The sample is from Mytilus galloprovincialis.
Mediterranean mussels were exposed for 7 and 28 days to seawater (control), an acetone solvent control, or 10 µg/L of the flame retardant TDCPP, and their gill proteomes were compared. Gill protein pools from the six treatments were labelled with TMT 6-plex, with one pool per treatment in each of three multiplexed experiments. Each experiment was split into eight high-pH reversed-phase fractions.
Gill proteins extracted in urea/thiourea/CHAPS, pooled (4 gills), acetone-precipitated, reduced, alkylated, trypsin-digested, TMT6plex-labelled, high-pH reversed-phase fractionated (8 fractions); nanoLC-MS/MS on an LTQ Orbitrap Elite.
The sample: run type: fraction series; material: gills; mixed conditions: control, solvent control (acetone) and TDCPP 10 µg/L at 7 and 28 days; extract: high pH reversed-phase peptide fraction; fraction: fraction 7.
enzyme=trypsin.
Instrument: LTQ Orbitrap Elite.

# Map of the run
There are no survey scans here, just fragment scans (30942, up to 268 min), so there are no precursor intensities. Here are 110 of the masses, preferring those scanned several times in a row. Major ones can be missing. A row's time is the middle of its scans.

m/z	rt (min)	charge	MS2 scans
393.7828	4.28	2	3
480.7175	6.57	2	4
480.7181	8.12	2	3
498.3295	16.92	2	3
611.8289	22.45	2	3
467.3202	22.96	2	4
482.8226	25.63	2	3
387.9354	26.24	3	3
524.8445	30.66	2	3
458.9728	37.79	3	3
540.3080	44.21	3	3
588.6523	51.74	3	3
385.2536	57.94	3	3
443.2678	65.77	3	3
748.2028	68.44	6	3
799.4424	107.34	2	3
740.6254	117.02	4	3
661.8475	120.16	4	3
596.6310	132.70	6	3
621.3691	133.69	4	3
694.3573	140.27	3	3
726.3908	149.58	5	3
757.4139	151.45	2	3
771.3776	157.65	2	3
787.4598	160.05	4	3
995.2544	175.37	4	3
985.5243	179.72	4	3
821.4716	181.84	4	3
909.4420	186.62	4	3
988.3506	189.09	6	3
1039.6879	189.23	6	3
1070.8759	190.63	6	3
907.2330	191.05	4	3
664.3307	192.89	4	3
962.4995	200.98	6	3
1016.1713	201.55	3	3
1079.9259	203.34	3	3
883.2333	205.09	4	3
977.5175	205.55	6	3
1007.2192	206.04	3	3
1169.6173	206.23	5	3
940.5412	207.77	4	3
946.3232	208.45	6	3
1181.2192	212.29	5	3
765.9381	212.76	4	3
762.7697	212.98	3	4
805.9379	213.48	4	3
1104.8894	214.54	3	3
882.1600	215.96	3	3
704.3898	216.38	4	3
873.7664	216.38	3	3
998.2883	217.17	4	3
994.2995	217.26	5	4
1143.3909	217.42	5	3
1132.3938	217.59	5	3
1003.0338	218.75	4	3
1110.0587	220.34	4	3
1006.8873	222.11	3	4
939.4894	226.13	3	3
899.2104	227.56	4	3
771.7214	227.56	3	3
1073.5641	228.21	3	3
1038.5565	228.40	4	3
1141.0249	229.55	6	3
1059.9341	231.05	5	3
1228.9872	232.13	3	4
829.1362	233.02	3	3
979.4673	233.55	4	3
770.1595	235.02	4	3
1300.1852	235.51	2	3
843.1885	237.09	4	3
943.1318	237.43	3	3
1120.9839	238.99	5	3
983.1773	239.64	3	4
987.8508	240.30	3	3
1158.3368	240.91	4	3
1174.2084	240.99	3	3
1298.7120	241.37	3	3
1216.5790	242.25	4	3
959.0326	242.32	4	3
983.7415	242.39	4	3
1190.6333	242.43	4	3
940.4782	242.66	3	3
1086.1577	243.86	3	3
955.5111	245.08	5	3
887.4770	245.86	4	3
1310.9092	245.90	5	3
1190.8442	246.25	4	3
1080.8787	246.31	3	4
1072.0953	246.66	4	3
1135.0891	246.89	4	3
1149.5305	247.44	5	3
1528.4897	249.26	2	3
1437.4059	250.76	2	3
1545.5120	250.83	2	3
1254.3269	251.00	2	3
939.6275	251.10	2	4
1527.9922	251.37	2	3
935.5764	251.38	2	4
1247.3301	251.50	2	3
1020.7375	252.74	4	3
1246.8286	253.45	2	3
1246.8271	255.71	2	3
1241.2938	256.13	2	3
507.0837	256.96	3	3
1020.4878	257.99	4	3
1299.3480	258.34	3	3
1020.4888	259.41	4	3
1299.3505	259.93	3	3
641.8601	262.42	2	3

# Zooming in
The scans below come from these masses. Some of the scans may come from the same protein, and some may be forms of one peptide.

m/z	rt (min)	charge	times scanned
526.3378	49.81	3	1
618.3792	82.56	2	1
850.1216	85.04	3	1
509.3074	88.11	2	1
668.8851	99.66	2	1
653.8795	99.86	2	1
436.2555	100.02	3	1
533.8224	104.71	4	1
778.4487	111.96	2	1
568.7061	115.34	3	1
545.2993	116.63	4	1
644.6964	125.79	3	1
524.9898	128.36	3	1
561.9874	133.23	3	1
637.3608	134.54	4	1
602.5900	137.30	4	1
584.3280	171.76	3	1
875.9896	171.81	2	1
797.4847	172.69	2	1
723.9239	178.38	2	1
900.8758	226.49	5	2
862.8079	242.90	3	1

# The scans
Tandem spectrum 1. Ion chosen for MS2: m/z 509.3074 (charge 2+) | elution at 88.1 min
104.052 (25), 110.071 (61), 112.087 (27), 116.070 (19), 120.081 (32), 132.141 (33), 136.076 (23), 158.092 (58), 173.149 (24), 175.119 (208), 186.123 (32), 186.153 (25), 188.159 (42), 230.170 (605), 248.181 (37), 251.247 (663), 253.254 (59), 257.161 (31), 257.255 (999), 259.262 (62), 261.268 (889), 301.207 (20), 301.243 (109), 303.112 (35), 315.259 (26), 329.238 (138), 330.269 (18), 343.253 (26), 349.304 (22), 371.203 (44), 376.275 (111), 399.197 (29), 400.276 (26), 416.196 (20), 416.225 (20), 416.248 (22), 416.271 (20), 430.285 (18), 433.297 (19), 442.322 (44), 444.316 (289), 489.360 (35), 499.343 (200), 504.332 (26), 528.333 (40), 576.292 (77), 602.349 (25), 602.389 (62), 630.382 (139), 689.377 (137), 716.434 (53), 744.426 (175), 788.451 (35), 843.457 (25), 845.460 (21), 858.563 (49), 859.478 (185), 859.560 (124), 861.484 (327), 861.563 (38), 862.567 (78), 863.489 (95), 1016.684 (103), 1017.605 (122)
Best hit: [TMT6plex]-VIGMNVR, probability 99%
Ions assigned:
104.05: imm M
112.09: imm R-NH3
158.09: y1-NH3
175.12: y1
230.17: whole tag
257.16: y2-NH3
301.24: a1
329.24: b1
371.20: y3-NH3
442.32: b2
499.34: b3
576.29: y5
602.39: a4
630.38: b4
689.38: y6
716.43: a5
744.43: b5
1017.61: prec

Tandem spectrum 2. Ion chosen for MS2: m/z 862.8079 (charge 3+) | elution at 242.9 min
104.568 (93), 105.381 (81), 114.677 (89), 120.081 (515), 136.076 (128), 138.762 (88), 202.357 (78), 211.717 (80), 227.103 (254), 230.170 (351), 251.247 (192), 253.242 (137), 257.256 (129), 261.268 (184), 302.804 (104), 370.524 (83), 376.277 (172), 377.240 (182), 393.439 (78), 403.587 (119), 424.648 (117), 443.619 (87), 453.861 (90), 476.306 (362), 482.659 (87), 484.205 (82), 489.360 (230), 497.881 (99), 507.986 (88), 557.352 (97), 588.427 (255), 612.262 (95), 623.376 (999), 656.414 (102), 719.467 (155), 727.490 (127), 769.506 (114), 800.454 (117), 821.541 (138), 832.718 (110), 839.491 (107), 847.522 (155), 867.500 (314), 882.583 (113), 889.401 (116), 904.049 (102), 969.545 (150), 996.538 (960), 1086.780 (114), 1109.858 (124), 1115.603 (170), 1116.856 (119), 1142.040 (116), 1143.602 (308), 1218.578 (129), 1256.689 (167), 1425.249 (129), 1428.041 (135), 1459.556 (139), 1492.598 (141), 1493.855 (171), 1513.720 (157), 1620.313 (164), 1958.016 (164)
Best hit: [TMT6plex]-FVFPFEFIPEEQQMVIK[TMT6plex], probability 99%
Ions assigned:
120.08: imm F
227.10: int PE
230.17: whole tag
376.28: y1
377.24: b1
476.31: b2
484.21: int PEEQ
489.36: y2
588.43: y3
612.26: int PEEQQ
623.38: b3
719.47: y4
847.52: y5
867.50: b5
996.54: b6
1143.60: b7
1256.69: b8

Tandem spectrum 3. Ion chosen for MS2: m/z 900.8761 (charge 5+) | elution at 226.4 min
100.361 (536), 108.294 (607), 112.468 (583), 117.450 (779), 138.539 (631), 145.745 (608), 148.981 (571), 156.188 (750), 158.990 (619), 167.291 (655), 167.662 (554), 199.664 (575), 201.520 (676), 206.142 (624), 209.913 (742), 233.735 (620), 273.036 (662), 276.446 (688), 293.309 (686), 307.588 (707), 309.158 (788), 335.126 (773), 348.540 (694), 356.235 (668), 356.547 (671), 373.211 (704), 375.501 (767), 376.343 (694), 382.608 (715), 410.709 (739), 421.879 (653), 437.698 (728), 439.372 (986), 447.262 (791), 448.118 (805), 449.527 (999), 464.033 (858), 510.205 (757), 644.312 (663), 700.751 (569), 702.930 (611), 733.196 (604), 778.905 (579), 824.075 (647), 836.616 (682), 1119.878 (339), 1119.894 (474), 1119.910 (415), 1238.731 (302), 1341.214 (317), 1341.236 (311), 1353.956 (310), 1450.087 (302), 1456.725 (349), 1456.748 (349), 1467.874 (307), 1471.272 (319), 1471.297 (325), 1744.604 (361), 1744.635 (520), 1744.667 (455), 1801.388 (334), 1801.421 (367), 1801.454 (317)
Best hit: no reliable match

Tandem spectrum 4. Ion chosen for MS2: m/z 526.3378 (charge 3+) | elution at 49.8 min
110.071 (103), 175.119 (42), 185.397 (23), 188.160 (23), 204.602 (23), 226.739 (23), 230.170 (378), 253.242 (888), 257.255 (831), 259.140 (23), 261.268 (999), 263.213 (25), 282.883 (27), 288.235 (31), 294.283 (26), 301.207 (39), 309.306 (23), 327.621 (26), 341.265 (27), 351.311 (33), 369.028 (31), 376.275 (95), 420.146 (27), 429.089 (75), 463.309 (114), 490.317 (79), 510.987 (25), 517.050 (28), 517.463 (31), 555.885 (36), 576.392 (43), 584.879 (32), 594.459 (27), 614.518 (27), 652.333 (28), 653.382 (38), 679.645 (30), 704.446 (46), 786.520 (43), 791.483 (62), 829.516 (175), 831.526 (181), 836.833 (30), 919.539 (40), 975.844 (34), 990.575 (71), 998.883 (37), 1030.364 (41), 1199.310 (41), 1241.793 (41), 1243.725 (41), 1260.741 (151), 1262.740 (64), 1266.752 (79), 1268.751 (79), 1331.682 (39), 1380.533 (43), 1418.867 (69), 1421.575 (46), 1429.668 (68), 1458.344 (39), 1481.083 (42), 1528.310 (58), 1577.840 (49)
Best hit: [TMT6plex]-K[TMT6plex]AQSQLSK[TMT6plex], probability 90%
Ions assigned:
230.17: whole tag
376.28: y1
463.31: y2
576.39: y3
704.45: y4
786.52: b3
791.48: y5
919.54: y6
990.58: y7

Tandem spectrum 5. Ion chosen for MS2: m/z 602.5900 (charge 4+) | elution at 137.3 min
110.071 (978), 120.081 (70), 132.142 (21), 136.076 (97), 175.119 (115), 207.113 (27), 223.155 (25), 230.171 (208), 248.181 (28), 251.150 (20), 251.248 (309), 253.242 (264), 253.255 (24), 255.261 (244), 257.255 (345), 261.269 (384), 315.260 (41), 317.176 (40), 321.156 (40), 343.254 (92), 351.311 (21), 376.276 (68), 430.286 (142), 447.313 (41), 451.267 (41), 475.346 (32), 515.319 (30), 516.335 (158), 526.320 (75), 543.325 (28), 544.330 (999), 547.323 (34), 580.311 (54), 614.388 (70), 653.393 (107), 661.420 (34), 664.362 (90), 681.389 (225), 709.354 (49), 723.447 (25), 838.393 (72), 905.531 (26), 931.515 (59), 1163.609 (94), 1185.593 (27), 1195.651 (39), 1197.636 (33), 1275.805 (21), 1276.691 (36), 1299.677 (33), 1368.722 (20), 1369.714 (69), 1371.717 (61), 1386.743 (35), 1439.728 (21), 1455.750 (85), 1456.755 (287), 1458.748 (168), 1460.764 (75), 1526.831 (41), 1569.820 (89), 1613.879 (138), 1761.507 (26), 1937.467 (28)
Best hit: [TMT6plex]-LSNHLSALFK[TMT6plex]EEELYR, probability 99%
Ions assigned:
110.07: imm H
120.08: imm F
136.08: imm Y
175.12: y1
223.16: int HL-CO
230.17: whole tag
251.15: int HL
315.26: a1
321.16: y2-NH3
343.25: b1
430.29: b2
451.27: y3
516.34: a3
526.32: b3-H2O
544.33: b3
580.31: y4
653.39: a4
664.36: b4-NH3
681.39: b4
709.35: y5
838.39: y6
1195.65: y7
1526.83: y10
1613.88: y11

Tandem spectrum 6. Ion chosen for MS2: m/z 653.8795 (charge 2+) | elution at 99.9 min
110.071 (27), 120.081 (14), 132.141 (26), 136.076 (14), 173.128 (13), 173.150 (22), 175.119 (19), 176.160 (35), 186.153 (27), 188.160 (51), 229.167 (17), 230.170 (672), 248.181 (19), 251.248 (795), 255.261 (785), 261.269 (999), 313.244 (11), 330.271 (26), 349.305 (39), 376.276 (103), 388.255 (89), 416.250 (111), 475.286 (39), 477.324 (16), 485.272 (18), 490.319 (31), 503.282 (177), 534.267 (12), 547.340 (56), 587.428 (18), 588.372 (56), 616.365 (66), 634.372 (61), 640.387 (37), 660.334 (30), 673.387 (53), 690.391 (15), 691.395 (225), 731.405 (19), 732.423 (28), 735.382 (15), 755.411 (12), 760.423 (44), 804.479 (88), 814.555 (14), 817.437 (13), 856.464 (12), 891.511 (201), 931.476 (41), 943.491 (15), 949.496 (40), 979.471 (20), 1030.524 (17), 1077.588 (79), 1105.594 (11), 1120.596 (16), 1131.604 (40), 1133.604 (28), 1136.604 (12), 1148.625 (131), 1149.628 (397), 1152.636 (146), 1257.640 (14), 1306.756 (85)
Best hit: [TMT6plex]-WSIGSGNK[TMT6plex], probability 99%
Ions assigned:
230.17: whole tag
376.28: y1
388.26: a1
416.25: b1
475.29: a2
485.27: b2-H2O
490.32: y2
503.28: b2
547.34: y3
588.37: a3
616.37: b3
634.37: y4
673.39: b4
691.40: y5
732.42: a5
760.42: b5
804.48: y6
817.44: b6
891.51: y7
931.48: b7
1306.76: prec
Likely interfering peptide: [TMT6plex]-K[TMT6plex]LNLSSTDYTK[TMT6plex] (3+, m/z 653.06): y2 477.32, y3 640.39, y4 755.41, b3 814.56, y5 856.46, y6 943.49, y7 1030.52

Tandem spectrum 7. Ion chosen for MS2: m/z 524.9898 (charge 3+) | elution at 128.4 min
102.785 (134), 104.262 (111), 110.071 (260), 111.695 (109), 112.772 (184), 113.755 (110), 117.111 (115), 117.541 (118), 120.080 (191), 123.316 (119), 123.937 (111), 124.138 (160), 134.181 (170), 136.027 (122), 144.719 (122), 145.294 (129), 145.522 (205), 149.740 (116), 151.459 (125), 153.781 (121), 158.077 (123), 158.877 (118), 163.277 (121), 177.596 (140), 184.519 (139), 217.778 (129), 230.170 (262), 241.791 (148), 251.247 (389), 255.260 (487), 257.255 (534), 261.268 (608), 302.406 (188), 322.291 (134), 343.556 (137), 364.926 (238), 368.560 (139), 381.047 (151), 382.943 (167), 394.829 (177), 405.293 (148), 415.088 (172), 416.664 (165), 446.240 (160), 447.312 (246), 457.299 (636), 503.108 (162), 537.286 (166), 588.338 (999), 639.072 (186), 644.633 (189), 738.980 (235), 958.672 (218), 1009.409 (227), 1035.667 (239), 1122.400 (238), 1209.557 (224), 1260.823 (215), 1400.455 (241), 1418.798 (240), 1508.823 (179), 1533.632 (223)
Best hit: [TMT6plex]-GAVMPITNIAK[TMT6plex], probability 90%
Ions assigned:
230.17: whole tag
447.31: y2
457.30: b3
588.34: b4

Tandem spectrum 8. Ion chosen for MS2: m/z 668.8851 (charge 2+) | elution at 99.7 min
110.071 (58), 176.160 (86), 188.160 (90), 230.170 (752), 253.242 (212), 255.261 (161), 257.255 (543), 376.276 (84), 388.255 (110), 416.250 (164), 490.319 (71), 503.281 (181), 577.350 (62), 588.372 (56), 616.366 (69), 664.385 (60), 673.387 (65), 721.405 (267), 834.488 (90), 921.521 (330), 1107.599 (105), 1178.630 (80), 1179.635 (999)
Best hit: [TMT6plex]-WSIGSSNK[TMT6plex], probability 99%
Ions assigned:
230.17: whole tag
376.28: y1
388.26: a1
416.25: b1
490.32: y2
503.28: b2
577.35: y3
588.37: a3
616.37: b3
664.39: y4
673.39: b4
721.41: y5
834.49: y6
921.52: y7

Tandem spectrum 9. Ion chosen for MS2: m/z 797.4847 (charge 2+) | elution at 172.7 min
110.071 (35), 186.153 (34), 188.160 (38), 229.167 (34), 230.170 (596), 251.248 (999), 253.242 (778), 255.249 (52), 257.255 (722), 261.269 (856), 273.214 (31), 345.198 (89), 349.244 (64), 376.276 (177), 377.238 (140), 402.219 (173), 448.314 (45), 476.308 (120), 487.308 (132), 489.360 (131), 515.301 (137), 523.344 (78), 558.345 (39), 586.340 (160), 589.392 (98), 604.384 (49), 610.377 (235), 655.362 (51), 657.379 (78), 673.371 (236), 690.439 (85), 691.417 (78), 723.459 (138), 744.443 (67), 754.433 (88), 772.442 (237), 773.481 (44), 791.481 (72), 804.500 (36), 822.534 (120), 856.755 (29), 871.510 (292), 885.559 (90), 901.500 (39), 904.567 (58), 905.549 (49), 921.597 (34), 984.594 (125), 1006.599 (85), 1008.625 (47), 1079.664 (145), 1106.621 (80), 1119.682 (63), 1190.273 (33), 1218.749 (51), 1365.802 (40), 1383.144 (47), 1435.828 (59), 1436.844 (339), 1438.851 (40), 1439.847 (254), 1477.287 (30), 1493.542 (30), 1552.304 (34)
Best hit: [TMT6plex]-DGIASVVISFK[TMT6plex], probability 99%
Ions assigned:
230.17: whole tag
345.20: b1
376.28: y1
402.22: b2
487.31: a3
515.30: b3
523.34: y2
558.35: a4
586.34: b4
610.38: y3
655.36: b5-H2O
673.37: b5
723.46: y4
744.44: a6
754.43: b6-H2O
772.44: b6
822.53: y5
871.51: b7
904.57: y6-NH3
921.60: y6
984.59: b8
1008.63: y7
1079.66: y8

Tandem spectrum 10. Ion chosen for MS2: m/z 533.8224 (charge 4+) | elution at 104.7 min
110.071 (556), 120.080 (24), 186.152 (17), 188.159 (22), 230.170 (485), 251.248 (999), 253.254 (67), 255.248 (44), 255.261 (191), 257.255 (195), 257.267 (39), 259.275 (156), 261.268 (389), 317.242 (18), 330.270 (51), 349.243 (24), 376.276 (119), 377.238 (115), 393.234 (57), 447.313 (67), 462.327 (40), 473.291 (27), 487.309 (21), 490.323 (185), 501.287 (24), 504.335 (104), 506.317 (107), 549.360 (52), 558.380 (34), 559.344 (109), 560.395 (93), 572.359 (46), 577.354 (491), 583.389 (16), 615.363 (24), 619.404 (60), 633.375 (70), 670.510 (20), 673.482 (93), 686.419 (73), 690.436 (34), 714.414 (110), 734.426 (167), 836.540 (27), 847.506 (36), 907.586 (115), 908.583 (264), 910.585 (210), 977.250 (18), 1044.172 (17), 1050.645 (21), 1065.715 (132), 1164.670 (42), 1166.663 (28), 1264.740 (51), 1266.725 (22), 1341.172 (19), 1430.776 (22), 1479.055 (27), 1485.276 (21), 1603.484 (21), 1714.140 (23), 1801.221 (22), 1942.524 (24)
Best hit: unidentified

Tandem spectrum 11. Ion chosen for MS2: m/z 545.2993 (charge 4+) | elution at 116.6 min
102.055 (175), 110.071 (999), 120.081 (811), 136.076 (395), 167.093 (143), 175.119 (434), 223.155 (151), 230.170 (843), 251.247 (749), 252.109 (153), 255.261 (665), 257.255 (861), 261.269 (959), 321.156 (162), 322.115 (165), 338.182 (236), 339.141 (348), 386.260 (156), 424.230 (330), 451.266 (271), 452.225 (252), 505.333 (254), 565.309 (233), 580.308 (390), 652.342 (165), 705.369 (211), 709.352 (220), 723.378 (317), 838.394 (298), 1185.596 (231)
Against scan 5, the neutral mass is about 229.16 Da lighter. The peaks in common include scan 5's y1, y3, y4, y5 and y6. Moved by the same mass: scan 5's b4 to 452.23.
Best hit: LSNHLSALFK[TMT6plex]EEELYR, probability 99%
Ions assigned:
102.06: imm E
110.07: imm H
120.08: imm F
136.08: imm Y
175.12: y1
230.17: whole tag
252.11: int NH
321.16: y2-NH3
338.18: y2
339.14: int SNH
424.23: a4
451.27: y3
452.23: b4
505.33: int FK[TMT6plex]
565.31: b5
580.31: y4
652.34: b6
705.37: b7-H2O
709.35: y5
723.38: b7
838.39: y6

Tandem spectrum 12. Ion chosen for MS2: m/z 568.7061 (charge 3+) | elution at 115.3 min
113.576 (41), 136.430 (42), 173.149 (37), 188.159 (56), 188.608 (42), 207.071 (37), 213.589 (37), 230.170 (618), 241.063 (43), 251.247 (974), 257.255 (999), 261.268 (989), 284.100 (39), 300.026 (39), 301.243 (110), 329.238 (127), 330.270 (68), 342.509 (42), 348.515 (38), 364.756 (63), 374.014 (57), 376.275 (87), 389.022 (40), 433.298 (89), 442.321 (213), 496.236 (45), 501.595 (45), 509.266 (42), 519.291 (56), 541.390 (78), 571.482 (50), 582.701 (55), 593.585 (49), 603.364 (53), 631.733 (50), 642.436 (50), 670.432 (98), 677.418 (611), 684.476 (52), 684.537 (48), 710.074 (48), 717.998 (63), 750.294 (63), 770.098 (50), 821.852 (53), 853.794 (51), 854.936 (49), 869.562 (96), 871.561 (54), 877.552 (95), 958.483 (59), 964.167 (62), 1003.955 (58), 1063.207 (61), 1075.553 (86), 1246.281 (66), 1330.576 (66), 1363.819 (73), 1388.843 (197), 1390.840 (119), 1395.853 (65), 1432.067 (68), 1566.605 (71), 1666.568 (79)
Best hit: [TMT6plex]-VIVEK[TMT6plex]PFGK[TMT6plex], probability 99%
Ions assigned:
230.17: whole tag
301.24: a1
329.24: b1
376.28: y1
433.30: y2
442.32: b2
541.39: b3
642.44: a4
670.43: b4
677.42: y4

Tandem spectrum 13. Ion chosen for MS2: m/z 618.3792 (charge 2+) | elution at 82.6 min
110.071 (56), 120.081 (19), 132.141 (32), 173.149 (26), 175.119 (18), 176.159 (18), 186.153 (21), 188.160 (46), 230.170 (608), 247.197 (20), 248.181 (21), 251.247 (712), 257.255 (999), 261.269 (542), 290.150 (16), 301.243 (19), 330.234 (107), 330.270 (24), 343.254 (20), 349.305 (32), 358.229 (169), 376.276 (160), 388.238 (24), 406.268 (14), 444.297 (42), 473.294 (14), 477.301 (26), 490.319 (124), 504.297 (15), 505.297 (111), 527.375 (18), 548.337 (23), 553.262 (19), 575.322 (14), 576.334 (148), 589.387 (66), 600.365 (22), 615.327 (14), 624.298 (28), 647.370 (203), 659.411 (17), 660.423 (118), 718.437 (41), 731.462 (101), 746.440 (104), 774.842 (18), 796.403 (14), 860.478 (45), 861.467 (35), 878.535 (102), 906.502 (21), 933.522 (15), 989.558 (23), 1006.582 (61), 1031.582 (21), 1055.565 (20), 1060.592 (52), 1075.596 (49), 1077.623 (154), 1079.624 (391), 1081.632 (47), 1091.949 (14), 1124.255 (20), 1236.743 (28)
Best hit: [TMT6plex]-QFAAVNK[TMT6plex], probability 99%
Ions assigned:
120.08: imm F
230.17: whole tag
290.15: int FAA
330.23: a1
358.23: b1
376.28: y1
473.29: y2-NH3
477.30: a2
490.32: y2
505.30: b2
548.34: a3
576.33: b3
589.39: y3
647.37: b4
660.42: y4
731.46: y5
746.44: b5
860.48: b6
878.54: y6

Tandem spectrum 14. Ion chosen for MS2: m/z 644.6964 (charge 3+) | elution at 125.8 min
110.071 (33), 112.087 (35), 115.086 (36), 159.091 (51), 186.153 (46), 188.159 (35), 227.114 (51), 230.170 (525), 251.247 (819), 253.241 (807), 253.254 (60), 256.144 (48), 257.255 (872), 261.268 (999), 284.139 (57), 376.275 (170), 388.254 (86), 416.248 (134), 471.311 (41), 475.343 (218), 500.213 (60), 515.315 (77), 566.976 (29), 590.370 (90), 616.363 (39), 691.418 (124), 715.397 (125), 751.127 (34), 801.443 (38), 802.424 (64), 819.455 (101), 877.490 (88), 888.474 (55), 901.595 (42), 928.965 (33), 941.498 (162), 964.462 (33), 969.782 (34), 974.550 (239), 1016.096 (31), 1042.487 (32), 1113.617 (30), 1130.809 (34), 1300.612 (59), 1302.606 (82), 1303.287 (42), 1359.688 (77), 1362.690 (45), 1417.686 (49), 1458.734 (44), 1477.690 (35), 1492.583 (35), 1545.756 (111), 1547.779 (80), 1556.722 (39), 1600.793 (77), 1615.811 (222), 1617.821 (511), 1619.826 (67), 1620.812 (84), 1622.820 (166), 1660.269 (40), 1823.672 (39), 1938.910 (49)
Best hit: [TMT6plex]-WVEASRPWTDVK[TMT6plex], probability 99%
Ions assigned:
112.09: imm R-NH3
159.09: imm W
230.17: whole tag
376.28: y1
388.25: a1
416.25: b1
475.34: y2
515.32: b2
590.37: y3
616.36: a3
691.42: y4
715.40: b4
802.42: b5
877.49: y5
941.50: b6-NH3
974.55: y6
1113.62: y7-NH3

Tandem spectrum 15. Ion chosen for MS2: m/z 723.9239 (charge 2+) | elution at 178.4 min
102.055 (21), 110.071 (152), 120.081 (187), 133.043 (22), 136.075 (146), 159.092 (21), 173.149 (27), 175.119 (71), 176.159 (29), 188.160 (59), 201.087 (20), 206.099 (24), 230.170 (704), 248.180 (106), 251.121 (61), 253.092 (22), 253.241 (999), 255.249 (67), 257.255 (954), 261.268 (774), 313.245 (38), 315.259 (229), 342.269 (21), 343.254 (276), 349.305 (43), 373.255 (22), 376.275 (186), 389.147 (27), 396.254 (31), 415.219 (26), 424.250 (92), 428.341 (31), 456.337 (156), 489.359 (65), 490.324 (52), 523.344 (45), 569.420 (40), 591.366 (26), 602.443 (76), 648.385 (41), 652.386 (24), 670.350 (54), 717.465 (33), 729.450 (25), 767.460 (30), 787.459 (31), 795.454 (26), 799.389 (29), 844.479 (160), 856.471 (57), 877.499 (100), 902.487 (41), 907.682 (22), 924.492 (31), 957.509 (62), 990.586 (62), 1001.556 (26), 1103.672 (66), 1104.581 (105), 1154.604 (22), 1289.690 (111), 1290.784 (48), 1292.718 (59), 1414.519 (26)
Best hit: [TMT6plex]-LFTGFEFK[TMT6plex], probability 99%
Ions assigned:
102.06: imm E
120.08: imm F
230.17: whole tag
315.26: a1
343.25: b1
376.28: y1
490.32: b2
523.34: y2
591.37: b3
648.39: b4
652.39: y3
767.46: a5
795.45: b5
856.47: y5
924.49: b6
957.51: y6
1104.58: y7

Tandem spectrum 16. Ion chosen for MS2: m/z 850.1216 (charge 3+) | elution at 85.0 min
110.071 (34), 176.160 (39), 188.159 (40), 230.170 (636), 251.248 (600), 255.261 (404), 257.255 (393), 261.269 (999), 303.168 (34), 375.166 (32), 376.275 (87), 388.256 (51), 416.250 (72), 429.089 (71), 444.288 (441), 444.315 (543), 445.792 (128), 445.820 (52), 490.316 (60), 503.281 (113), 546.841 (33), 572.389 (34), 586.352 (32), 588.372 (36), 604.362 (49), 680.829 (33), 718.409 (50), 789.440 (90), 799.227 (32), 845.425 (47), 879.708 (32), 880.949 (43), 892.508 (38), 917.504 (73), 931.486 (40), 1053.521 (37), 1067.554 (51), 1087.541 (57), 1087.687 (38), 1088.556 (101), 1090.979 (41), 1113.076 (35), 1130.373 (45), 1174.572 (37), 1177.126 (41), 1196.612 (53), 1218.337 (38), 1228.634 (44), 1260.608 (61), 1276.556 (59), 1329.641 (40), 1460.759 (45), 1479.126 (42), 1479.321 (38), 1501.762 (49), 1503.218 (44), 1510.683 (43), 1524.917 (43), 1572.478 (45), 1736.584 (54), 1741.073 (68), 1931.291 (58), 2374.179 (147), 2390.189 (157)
Against scan 6, the neutral mass is about 1241.60 Da heavier. The peaks in common include scan 6's b1, b2, b7, y1 and y2.
Best hit: [TMT6plex]-WSIGSGNK[TMT6plex]GN[Deamidated]GNQANNNK[TMT6plex], probability 85%
Ions assigned:
230.17: whole tag
376.28: y1
388.26: a1
416.25: b1
490.32: y2
503.28: b2
586.35: y3-H2O
588.37: a3
604.36: y3
718.41: y4
789.44: y5
917.50: y6
931.49: b7
1088.56: y8
1260.61: y10

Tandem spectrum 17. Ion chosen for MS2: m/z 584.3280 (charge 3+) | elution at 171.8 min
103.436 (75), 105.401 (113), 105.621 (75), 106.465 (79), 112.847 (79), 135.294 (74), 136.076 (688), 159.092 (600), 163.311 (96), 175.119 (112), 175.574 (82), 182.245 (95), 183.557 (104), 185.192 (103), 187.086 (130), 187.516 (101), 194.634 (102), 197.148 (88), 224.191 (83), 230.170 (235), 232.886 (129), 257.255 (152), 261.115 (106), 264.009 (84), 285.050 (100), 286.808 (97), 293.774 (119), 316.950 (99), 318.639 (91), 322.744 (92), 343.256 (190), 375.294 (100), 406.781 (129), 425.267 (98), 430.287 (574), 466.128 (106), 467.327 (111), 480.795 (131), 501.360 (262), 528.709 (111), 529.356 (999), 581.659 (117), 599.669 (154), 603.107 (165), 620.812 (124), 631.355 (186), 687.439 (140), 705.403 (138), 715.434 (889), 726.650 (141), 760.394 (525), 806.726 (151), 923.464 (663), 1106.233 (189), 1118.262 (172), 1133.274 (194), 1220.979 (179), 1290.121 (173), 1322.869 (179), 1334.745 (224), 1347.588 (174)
Best hit: [TMT6plex]-ISVWLYEQTNLR, probability 99%
Ions assigned:
136.08: imm Y
159.09: imm W
175.12: y1
230.17: whole tag
343.26: b1
430.29: b2
501.36: a3
529.36: b3
631.36: y5
687.44: a4
715.43: b4
760.39: y6
923.46: y7

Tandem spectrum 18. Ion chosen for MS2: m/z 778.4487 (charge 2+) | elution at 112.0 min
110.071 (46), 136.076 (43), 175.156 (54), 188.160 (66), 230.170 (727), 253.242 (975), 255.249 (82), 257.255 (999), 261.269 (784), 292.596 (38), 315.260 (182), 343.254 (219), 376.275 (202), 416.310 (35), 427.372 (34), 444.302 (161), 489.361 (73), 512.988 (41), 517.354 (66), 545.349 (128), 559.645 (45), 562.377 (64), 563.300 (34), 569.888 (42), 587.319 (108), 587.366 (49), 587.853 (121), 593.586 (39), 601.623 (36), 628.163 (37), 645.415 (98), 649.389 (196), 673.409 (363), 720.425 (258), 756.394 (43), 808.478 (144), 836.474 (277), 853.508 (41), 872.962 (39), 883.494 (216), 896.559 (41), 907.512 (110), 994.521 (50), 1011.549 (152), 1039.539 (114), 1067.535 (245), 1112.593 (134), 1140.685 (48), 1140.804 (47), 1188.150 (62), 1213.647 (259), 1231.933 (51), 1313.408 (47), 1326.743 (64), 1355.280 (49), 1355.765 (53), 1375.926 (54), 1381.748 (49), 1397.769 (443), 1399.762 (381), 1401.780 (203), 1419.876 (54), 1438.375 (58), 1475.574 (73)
Best hit: [TMT6plex]-LTTQYAC[Carbamidomethyl]IK[TMT6plex], probability 99%
Ions assigned:
136.08: imm Y
230.17: whole tag
315.26: a1
343.25: b1
376.28: y1
416.31: a2
444.30: b2
489.36: y2
517.35: a3
545.35: b3
645.42: a4
649.39: y3
673.41: b4
720.43: y4
808.48: a5
836.47: b5
883.49: y5
907.51: b6
994.52: y6-NH3
1011.55: y6
1039.54: a7
1067.54: b7
1112.59: y7
1213.65: y8

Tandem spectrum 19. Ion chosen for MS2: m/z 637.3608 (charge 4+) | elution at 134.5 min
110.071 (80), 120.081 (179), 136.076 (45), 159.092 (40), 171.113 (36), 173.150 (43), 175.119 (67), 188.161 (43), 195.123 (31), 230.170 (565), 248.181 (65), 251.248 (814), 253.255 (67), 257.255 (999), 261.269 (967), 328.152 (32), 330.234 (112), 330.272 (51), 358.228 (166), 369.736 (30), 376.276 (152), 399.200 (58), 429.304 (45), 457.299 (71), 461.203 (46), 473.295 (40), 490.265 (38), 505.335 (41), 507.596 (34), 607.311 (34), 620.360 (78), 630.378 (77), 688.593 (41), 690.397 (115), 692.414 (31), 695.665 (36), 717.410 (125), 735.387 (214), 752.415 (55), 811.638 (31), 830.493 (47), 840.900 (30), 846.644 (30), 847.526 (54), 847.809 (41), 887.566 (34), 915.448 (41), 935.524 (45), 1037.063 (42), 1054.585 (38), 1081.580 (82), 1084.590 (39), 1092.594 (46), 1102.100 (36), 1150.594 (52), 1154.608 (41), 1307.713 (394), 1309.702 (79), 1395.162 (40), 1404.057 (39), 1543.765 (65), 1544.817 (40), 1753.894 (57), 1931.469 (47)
Best hit: [TMT6plex]-QVYDK[TMT6plex]FPTFDLSDRK[TMT6plex], probability 99%
Ions assigned:
120.08: imm F
136.08: imm Y
230.17: whole tag
330.23: a1
358.23: b1
376.28: y1
429.30: a2
457.30: b2
461.20: int PTFD
620.36: b3
630.38: y3-NH3
717.41: y4-NH3
735.39: b4
830.49: y5-NH3
847.53: y5
1037.06: y13-NH3++
1092.59: y7-NH3
1307.71: y9

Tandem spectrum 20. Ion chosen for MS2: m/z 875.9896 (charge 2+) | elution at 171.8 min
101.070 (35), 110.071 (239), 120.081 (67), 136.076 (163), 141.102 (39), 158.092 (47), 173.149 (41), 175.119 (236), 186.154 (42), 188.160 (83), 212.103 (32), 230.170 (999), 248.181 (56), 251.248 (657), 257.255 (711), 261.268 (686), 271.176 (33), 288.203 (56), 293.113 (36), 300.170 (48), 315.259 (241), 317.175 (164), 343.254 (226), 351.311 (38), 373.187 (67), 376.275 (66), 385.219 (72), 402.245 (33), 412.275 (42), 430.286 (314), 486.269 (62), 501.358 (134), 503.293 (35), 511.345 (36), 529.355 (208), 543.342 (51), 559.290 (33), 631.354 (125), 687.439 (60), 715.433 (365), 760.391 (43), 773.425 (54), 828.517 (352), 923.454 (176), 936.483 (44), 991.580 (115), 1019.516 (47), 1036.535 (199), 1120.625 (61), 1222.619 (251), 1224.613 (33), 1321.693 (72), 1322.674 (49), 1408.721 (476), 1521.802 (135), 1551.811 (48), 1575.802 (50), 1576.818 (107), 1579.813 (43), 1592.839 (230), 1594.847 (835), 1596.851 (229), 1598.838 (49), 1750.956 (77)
The same neutral mass as scan 17, in a different charge state and at about the same time. Recurring here: that scan's b1, b2, b3, b4, y1, y5, y6 and y7.
Best hit: [TMT6plex]-ISVWLYEQTNLR, probability 99%
Ions assigned:
101.07: imm Q
136.08: imm Y
158.09: y1-NH3
175.12: y1
230.17: whole tag
271.18: y2-NH3
288.20: y2
293.11: int YE
300.17: int WL
315.26: a1
343.25: b1
373.19: int SVW
385.22: y3-NH3
402.25: y3
412.28: b2-H2O
430.29: b2
486.27: y4-NH3
501.36: a3
503.29: y4
511.35: b3-H2O
529.36: b3
631.35: y5
687.44: a4
715.43: b4
760.39: y6
828.52: b5
923.45: y7
991.58: b6
1019.52: y8-NH3
1036.54: y8
1120.63: b7
1222.62: y9
1321.69: y10
1408.72: y11

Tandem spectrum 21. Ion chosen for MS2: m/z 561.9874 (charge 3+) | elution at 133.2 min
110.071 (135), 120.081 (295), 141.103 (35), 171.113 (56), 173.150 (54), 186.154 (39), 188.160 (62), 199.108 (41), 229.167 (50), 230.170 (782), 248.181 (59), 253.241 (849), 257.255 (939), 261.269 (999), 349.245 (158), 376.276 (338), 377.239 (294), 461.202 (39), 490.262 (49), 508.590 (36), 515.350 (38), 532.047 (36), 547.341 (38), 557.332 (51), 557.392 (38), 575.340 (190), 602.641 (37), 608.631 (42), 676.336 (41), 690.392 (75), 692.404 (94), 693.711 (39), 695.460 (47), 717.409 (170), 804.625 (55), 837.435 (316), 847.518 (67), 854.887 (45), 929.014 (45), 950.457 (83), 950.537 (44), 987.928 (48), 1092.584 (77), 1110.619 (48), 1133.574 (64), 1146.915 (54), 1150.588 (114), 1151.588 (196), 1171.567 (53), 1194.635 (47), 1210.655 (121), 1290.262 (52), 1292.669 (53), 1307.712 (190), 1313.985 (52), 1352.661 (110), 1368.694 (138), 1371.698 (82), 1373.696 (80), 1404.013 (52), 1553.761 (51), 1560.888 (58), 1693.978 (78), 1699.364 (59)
Compared with scan 19, the neutral mass is about 862.47 Da lighter. Shared peaks include scan 19's y1, y5 and y9.
Best hit: [TMT6plex]-FPTFDLSDRK[TMT6plex], probability 99%
Ions assigned:
120.08: imm F
230.17: whole tag
349.25: a1
376.28: y1
377.24: b1
461.20: int PTFD
515.35: y2-NH3
547.34: a3
557.33: b3-H2O
575.34: b3
717.41: y4-NH3
837.44: b5
847.52: y5
1092.58: y7-NH3
1210.66: y8
1307.71: y9

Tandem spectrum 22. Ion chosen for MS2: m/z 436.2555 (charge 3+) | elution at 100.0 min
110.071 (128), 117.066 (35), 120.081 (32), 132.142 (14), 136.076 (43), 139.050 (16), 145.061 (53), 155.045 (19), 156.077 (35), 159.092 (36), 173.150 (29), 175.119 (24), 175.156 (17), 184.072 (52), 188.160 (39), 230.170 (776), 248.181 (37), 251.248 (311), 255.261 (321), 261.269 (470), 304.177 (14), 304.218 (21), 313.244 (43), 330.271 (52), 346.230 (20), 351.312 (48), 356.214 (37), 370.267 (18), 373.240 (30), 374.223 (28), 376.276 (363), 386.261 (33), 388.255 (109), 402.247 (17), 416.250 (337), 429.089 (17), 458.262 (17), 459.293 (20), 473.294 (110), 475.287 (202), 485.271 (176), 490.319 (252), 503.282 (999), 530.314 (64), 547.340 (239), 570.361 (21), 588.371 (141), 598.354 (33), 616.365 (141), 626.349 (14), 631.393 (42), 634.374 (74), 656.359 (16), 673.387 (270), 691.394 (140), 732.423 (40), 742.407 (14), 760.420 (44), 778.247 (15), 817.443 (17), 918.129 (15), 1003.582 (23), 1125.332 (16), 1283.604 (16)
The same neutral mass as scan 6, at another charge and at about the same time. Recurring here: that scan's b4, b5, b6, y1, y2, y3, y4 and y5.
Best hit: [TMT6plex]-WSIGSGNK[TMT6plex], probability 99%
Ions assigned:
117.07: int GS-CO
145.06: int GS
159.09: imm W
230.17: whole tag
376.28: y1
388.26: a1
416.25: b1
473.29: y2-NH3
475.29: a2
485.27: b2-H2O
490.32: y2
503.28: b2
530.31: y3-NH3
547.34: y3
588.37: a3
598.35: b3-H2O
616.37: b3
634.37: y4
673.39: b4
691.39: y5
732.42: a5
742.41: b5-H2O
760.42: b5
817.44: b6

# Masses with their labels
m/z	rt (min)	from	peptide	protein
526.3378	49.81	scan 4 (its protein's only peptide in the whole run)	[TMT6plex]-K[TMT6plex]AQSQLSK[TMT6plex]	Mitochondrial potassium channel ATP-binding subunit (A0A8B6FTN0) (rests on one peptide)
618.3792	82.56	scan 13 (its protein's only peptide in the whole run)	[TMT6plex]-QFAAVNK[TMT6plex]	C-type lectin domain-containing protein (A0A8B6HEU0) (rests on one peptide)
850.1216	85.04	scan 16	[TMT6plex]-WSIGSGNK[TMT6plex]GN[Deamidated]GNQANNNK[TMT6plex]	Uncharacterized protein (A0A8B6F1R7)
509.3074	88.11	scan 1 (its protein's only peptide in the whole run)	[TMT6plex]-VIGMNVR	Apextrin C-terminal domain-containing protein (A0A8B6DXX6) (rests on one peptide)
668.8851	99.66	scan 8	[TMT6plex]-WSIGSSNK[TMT6plex]	Uncharacterized protein (A0A8B6F1R7)
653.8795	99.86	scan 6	[TMT6plex]-WSIGSGNK[TMT6plex]	Uncharacterized protein (A0A8B6F1R7)
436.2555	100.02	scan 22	[TMT6plex]-WSIGSGNK[TMT6plex]	Uncharacterized protein (A0A8B6F1R7)
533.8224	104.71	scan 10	no label	-
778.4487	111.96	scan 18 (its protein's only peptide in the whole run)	[TMT6plex]-LTTQYAC[Carbamidomethyl]IK[TMT6plex]	Cation-dependent mannose-6-phosphate receptor (A0A8B6E012) (rests on one peptide)
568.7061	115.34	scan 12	[TMT6plex]-VIVEK[TMT6plex]PFGK[TMT6plex]	Glucose-6-phosphate 1-dehydrogenase (A0A8B6F4F8)
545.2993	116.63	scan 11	LSNHLSALFK[TMT6plex]EEELYR	Glucose-6-phosphate 1-dehydrogenase (A0A8B6F4F8)
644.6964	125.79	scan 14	[TMT6plex]-WVEASRPWTDVK[TMT6plex]	C2 domain-containing protein (A0A8B6FZ76)
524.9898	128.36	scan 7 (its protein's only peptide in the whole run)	[TMT6plex]-GAVMPITNIAK[TMT6plex]	60S ribosomal protein L13 (A0A8B6C827) (rests on one peptide)
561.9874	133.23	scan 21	[TMT6plex]-FPTFDLSDRK[TMT6plex]	Protein DEK (A0A8B6DCF7)
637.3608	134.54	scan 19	[TMT6plex]-QVYDK[TMT6plex]FPTFDLSDRK[TMT6plex]	Protein DEK (A0A8B6DCF7)
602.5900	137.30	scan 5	[TMT6plex]-LSNHLSALFK[TMT6plex]EEELYR	Glucose-6-phosphate 1-dehydrogenase (A0A8B6F4F8)
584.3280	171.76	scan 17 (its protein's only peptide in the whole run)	[TMT6plex]-ISVWLYEQTNLR	Small nuclear ribonucleoprotein E (A0A8B6CP63) (rests on one peptide)
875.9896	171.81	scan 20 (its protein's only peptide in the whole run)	[TMT6plex]-ISVWLYEQTNLR	Small nuclear ribonucleoprotein E (A0A8B6CP63) (rests on one peptide)
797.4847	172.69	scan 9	[TMT6plex]-DGIASVVISFK[TMT6plex]	Glucose-6-phosphate 1-dehydrogenase (A0A8B6F4F8)
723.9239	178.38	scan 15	[TMT6plex]-LFTGFEFK[TMT6plex]	Protein DEK (A0A8B6DCF7)
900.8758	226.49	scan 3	no label	-
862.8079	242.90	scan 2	[TMT6plex]-FVFPFEFIPEEQQMVIK[TMT6plex]	C2 domain-containing protein (A0A8B6FZ76)

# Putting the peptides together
- Scans 2 and 14: 2 peptides of C2 domain-containing protein (MGAL_10B067015, A0A8B6FZ76). These scans cover residues 351-362 and 1232-1248 of its 1446 residues.
- Scans 5, 9, 11 and 12: 3 peptides of Glucose-6-phosphate 1-dehydrogenase (MGAL_10B052569, A0A8B6F4F8). These scans cover residues 199-207, 215-230 and 260-270 of its 552 residues.
- Scans 6, 8, 16 and 22: 3 peptides of Uncharacterized protein (MGAL_10B012054, A0A8B6F1R7). These scans cover residues 157-164 and 319-336 of its 426 residues.
- Scans 15, 19 and 21: 3 peptides of Protein DEK (MGAL_10B037649, A0A8B6DCF7). These scans cover residues 213-220 and 447-461 of its 473 residues.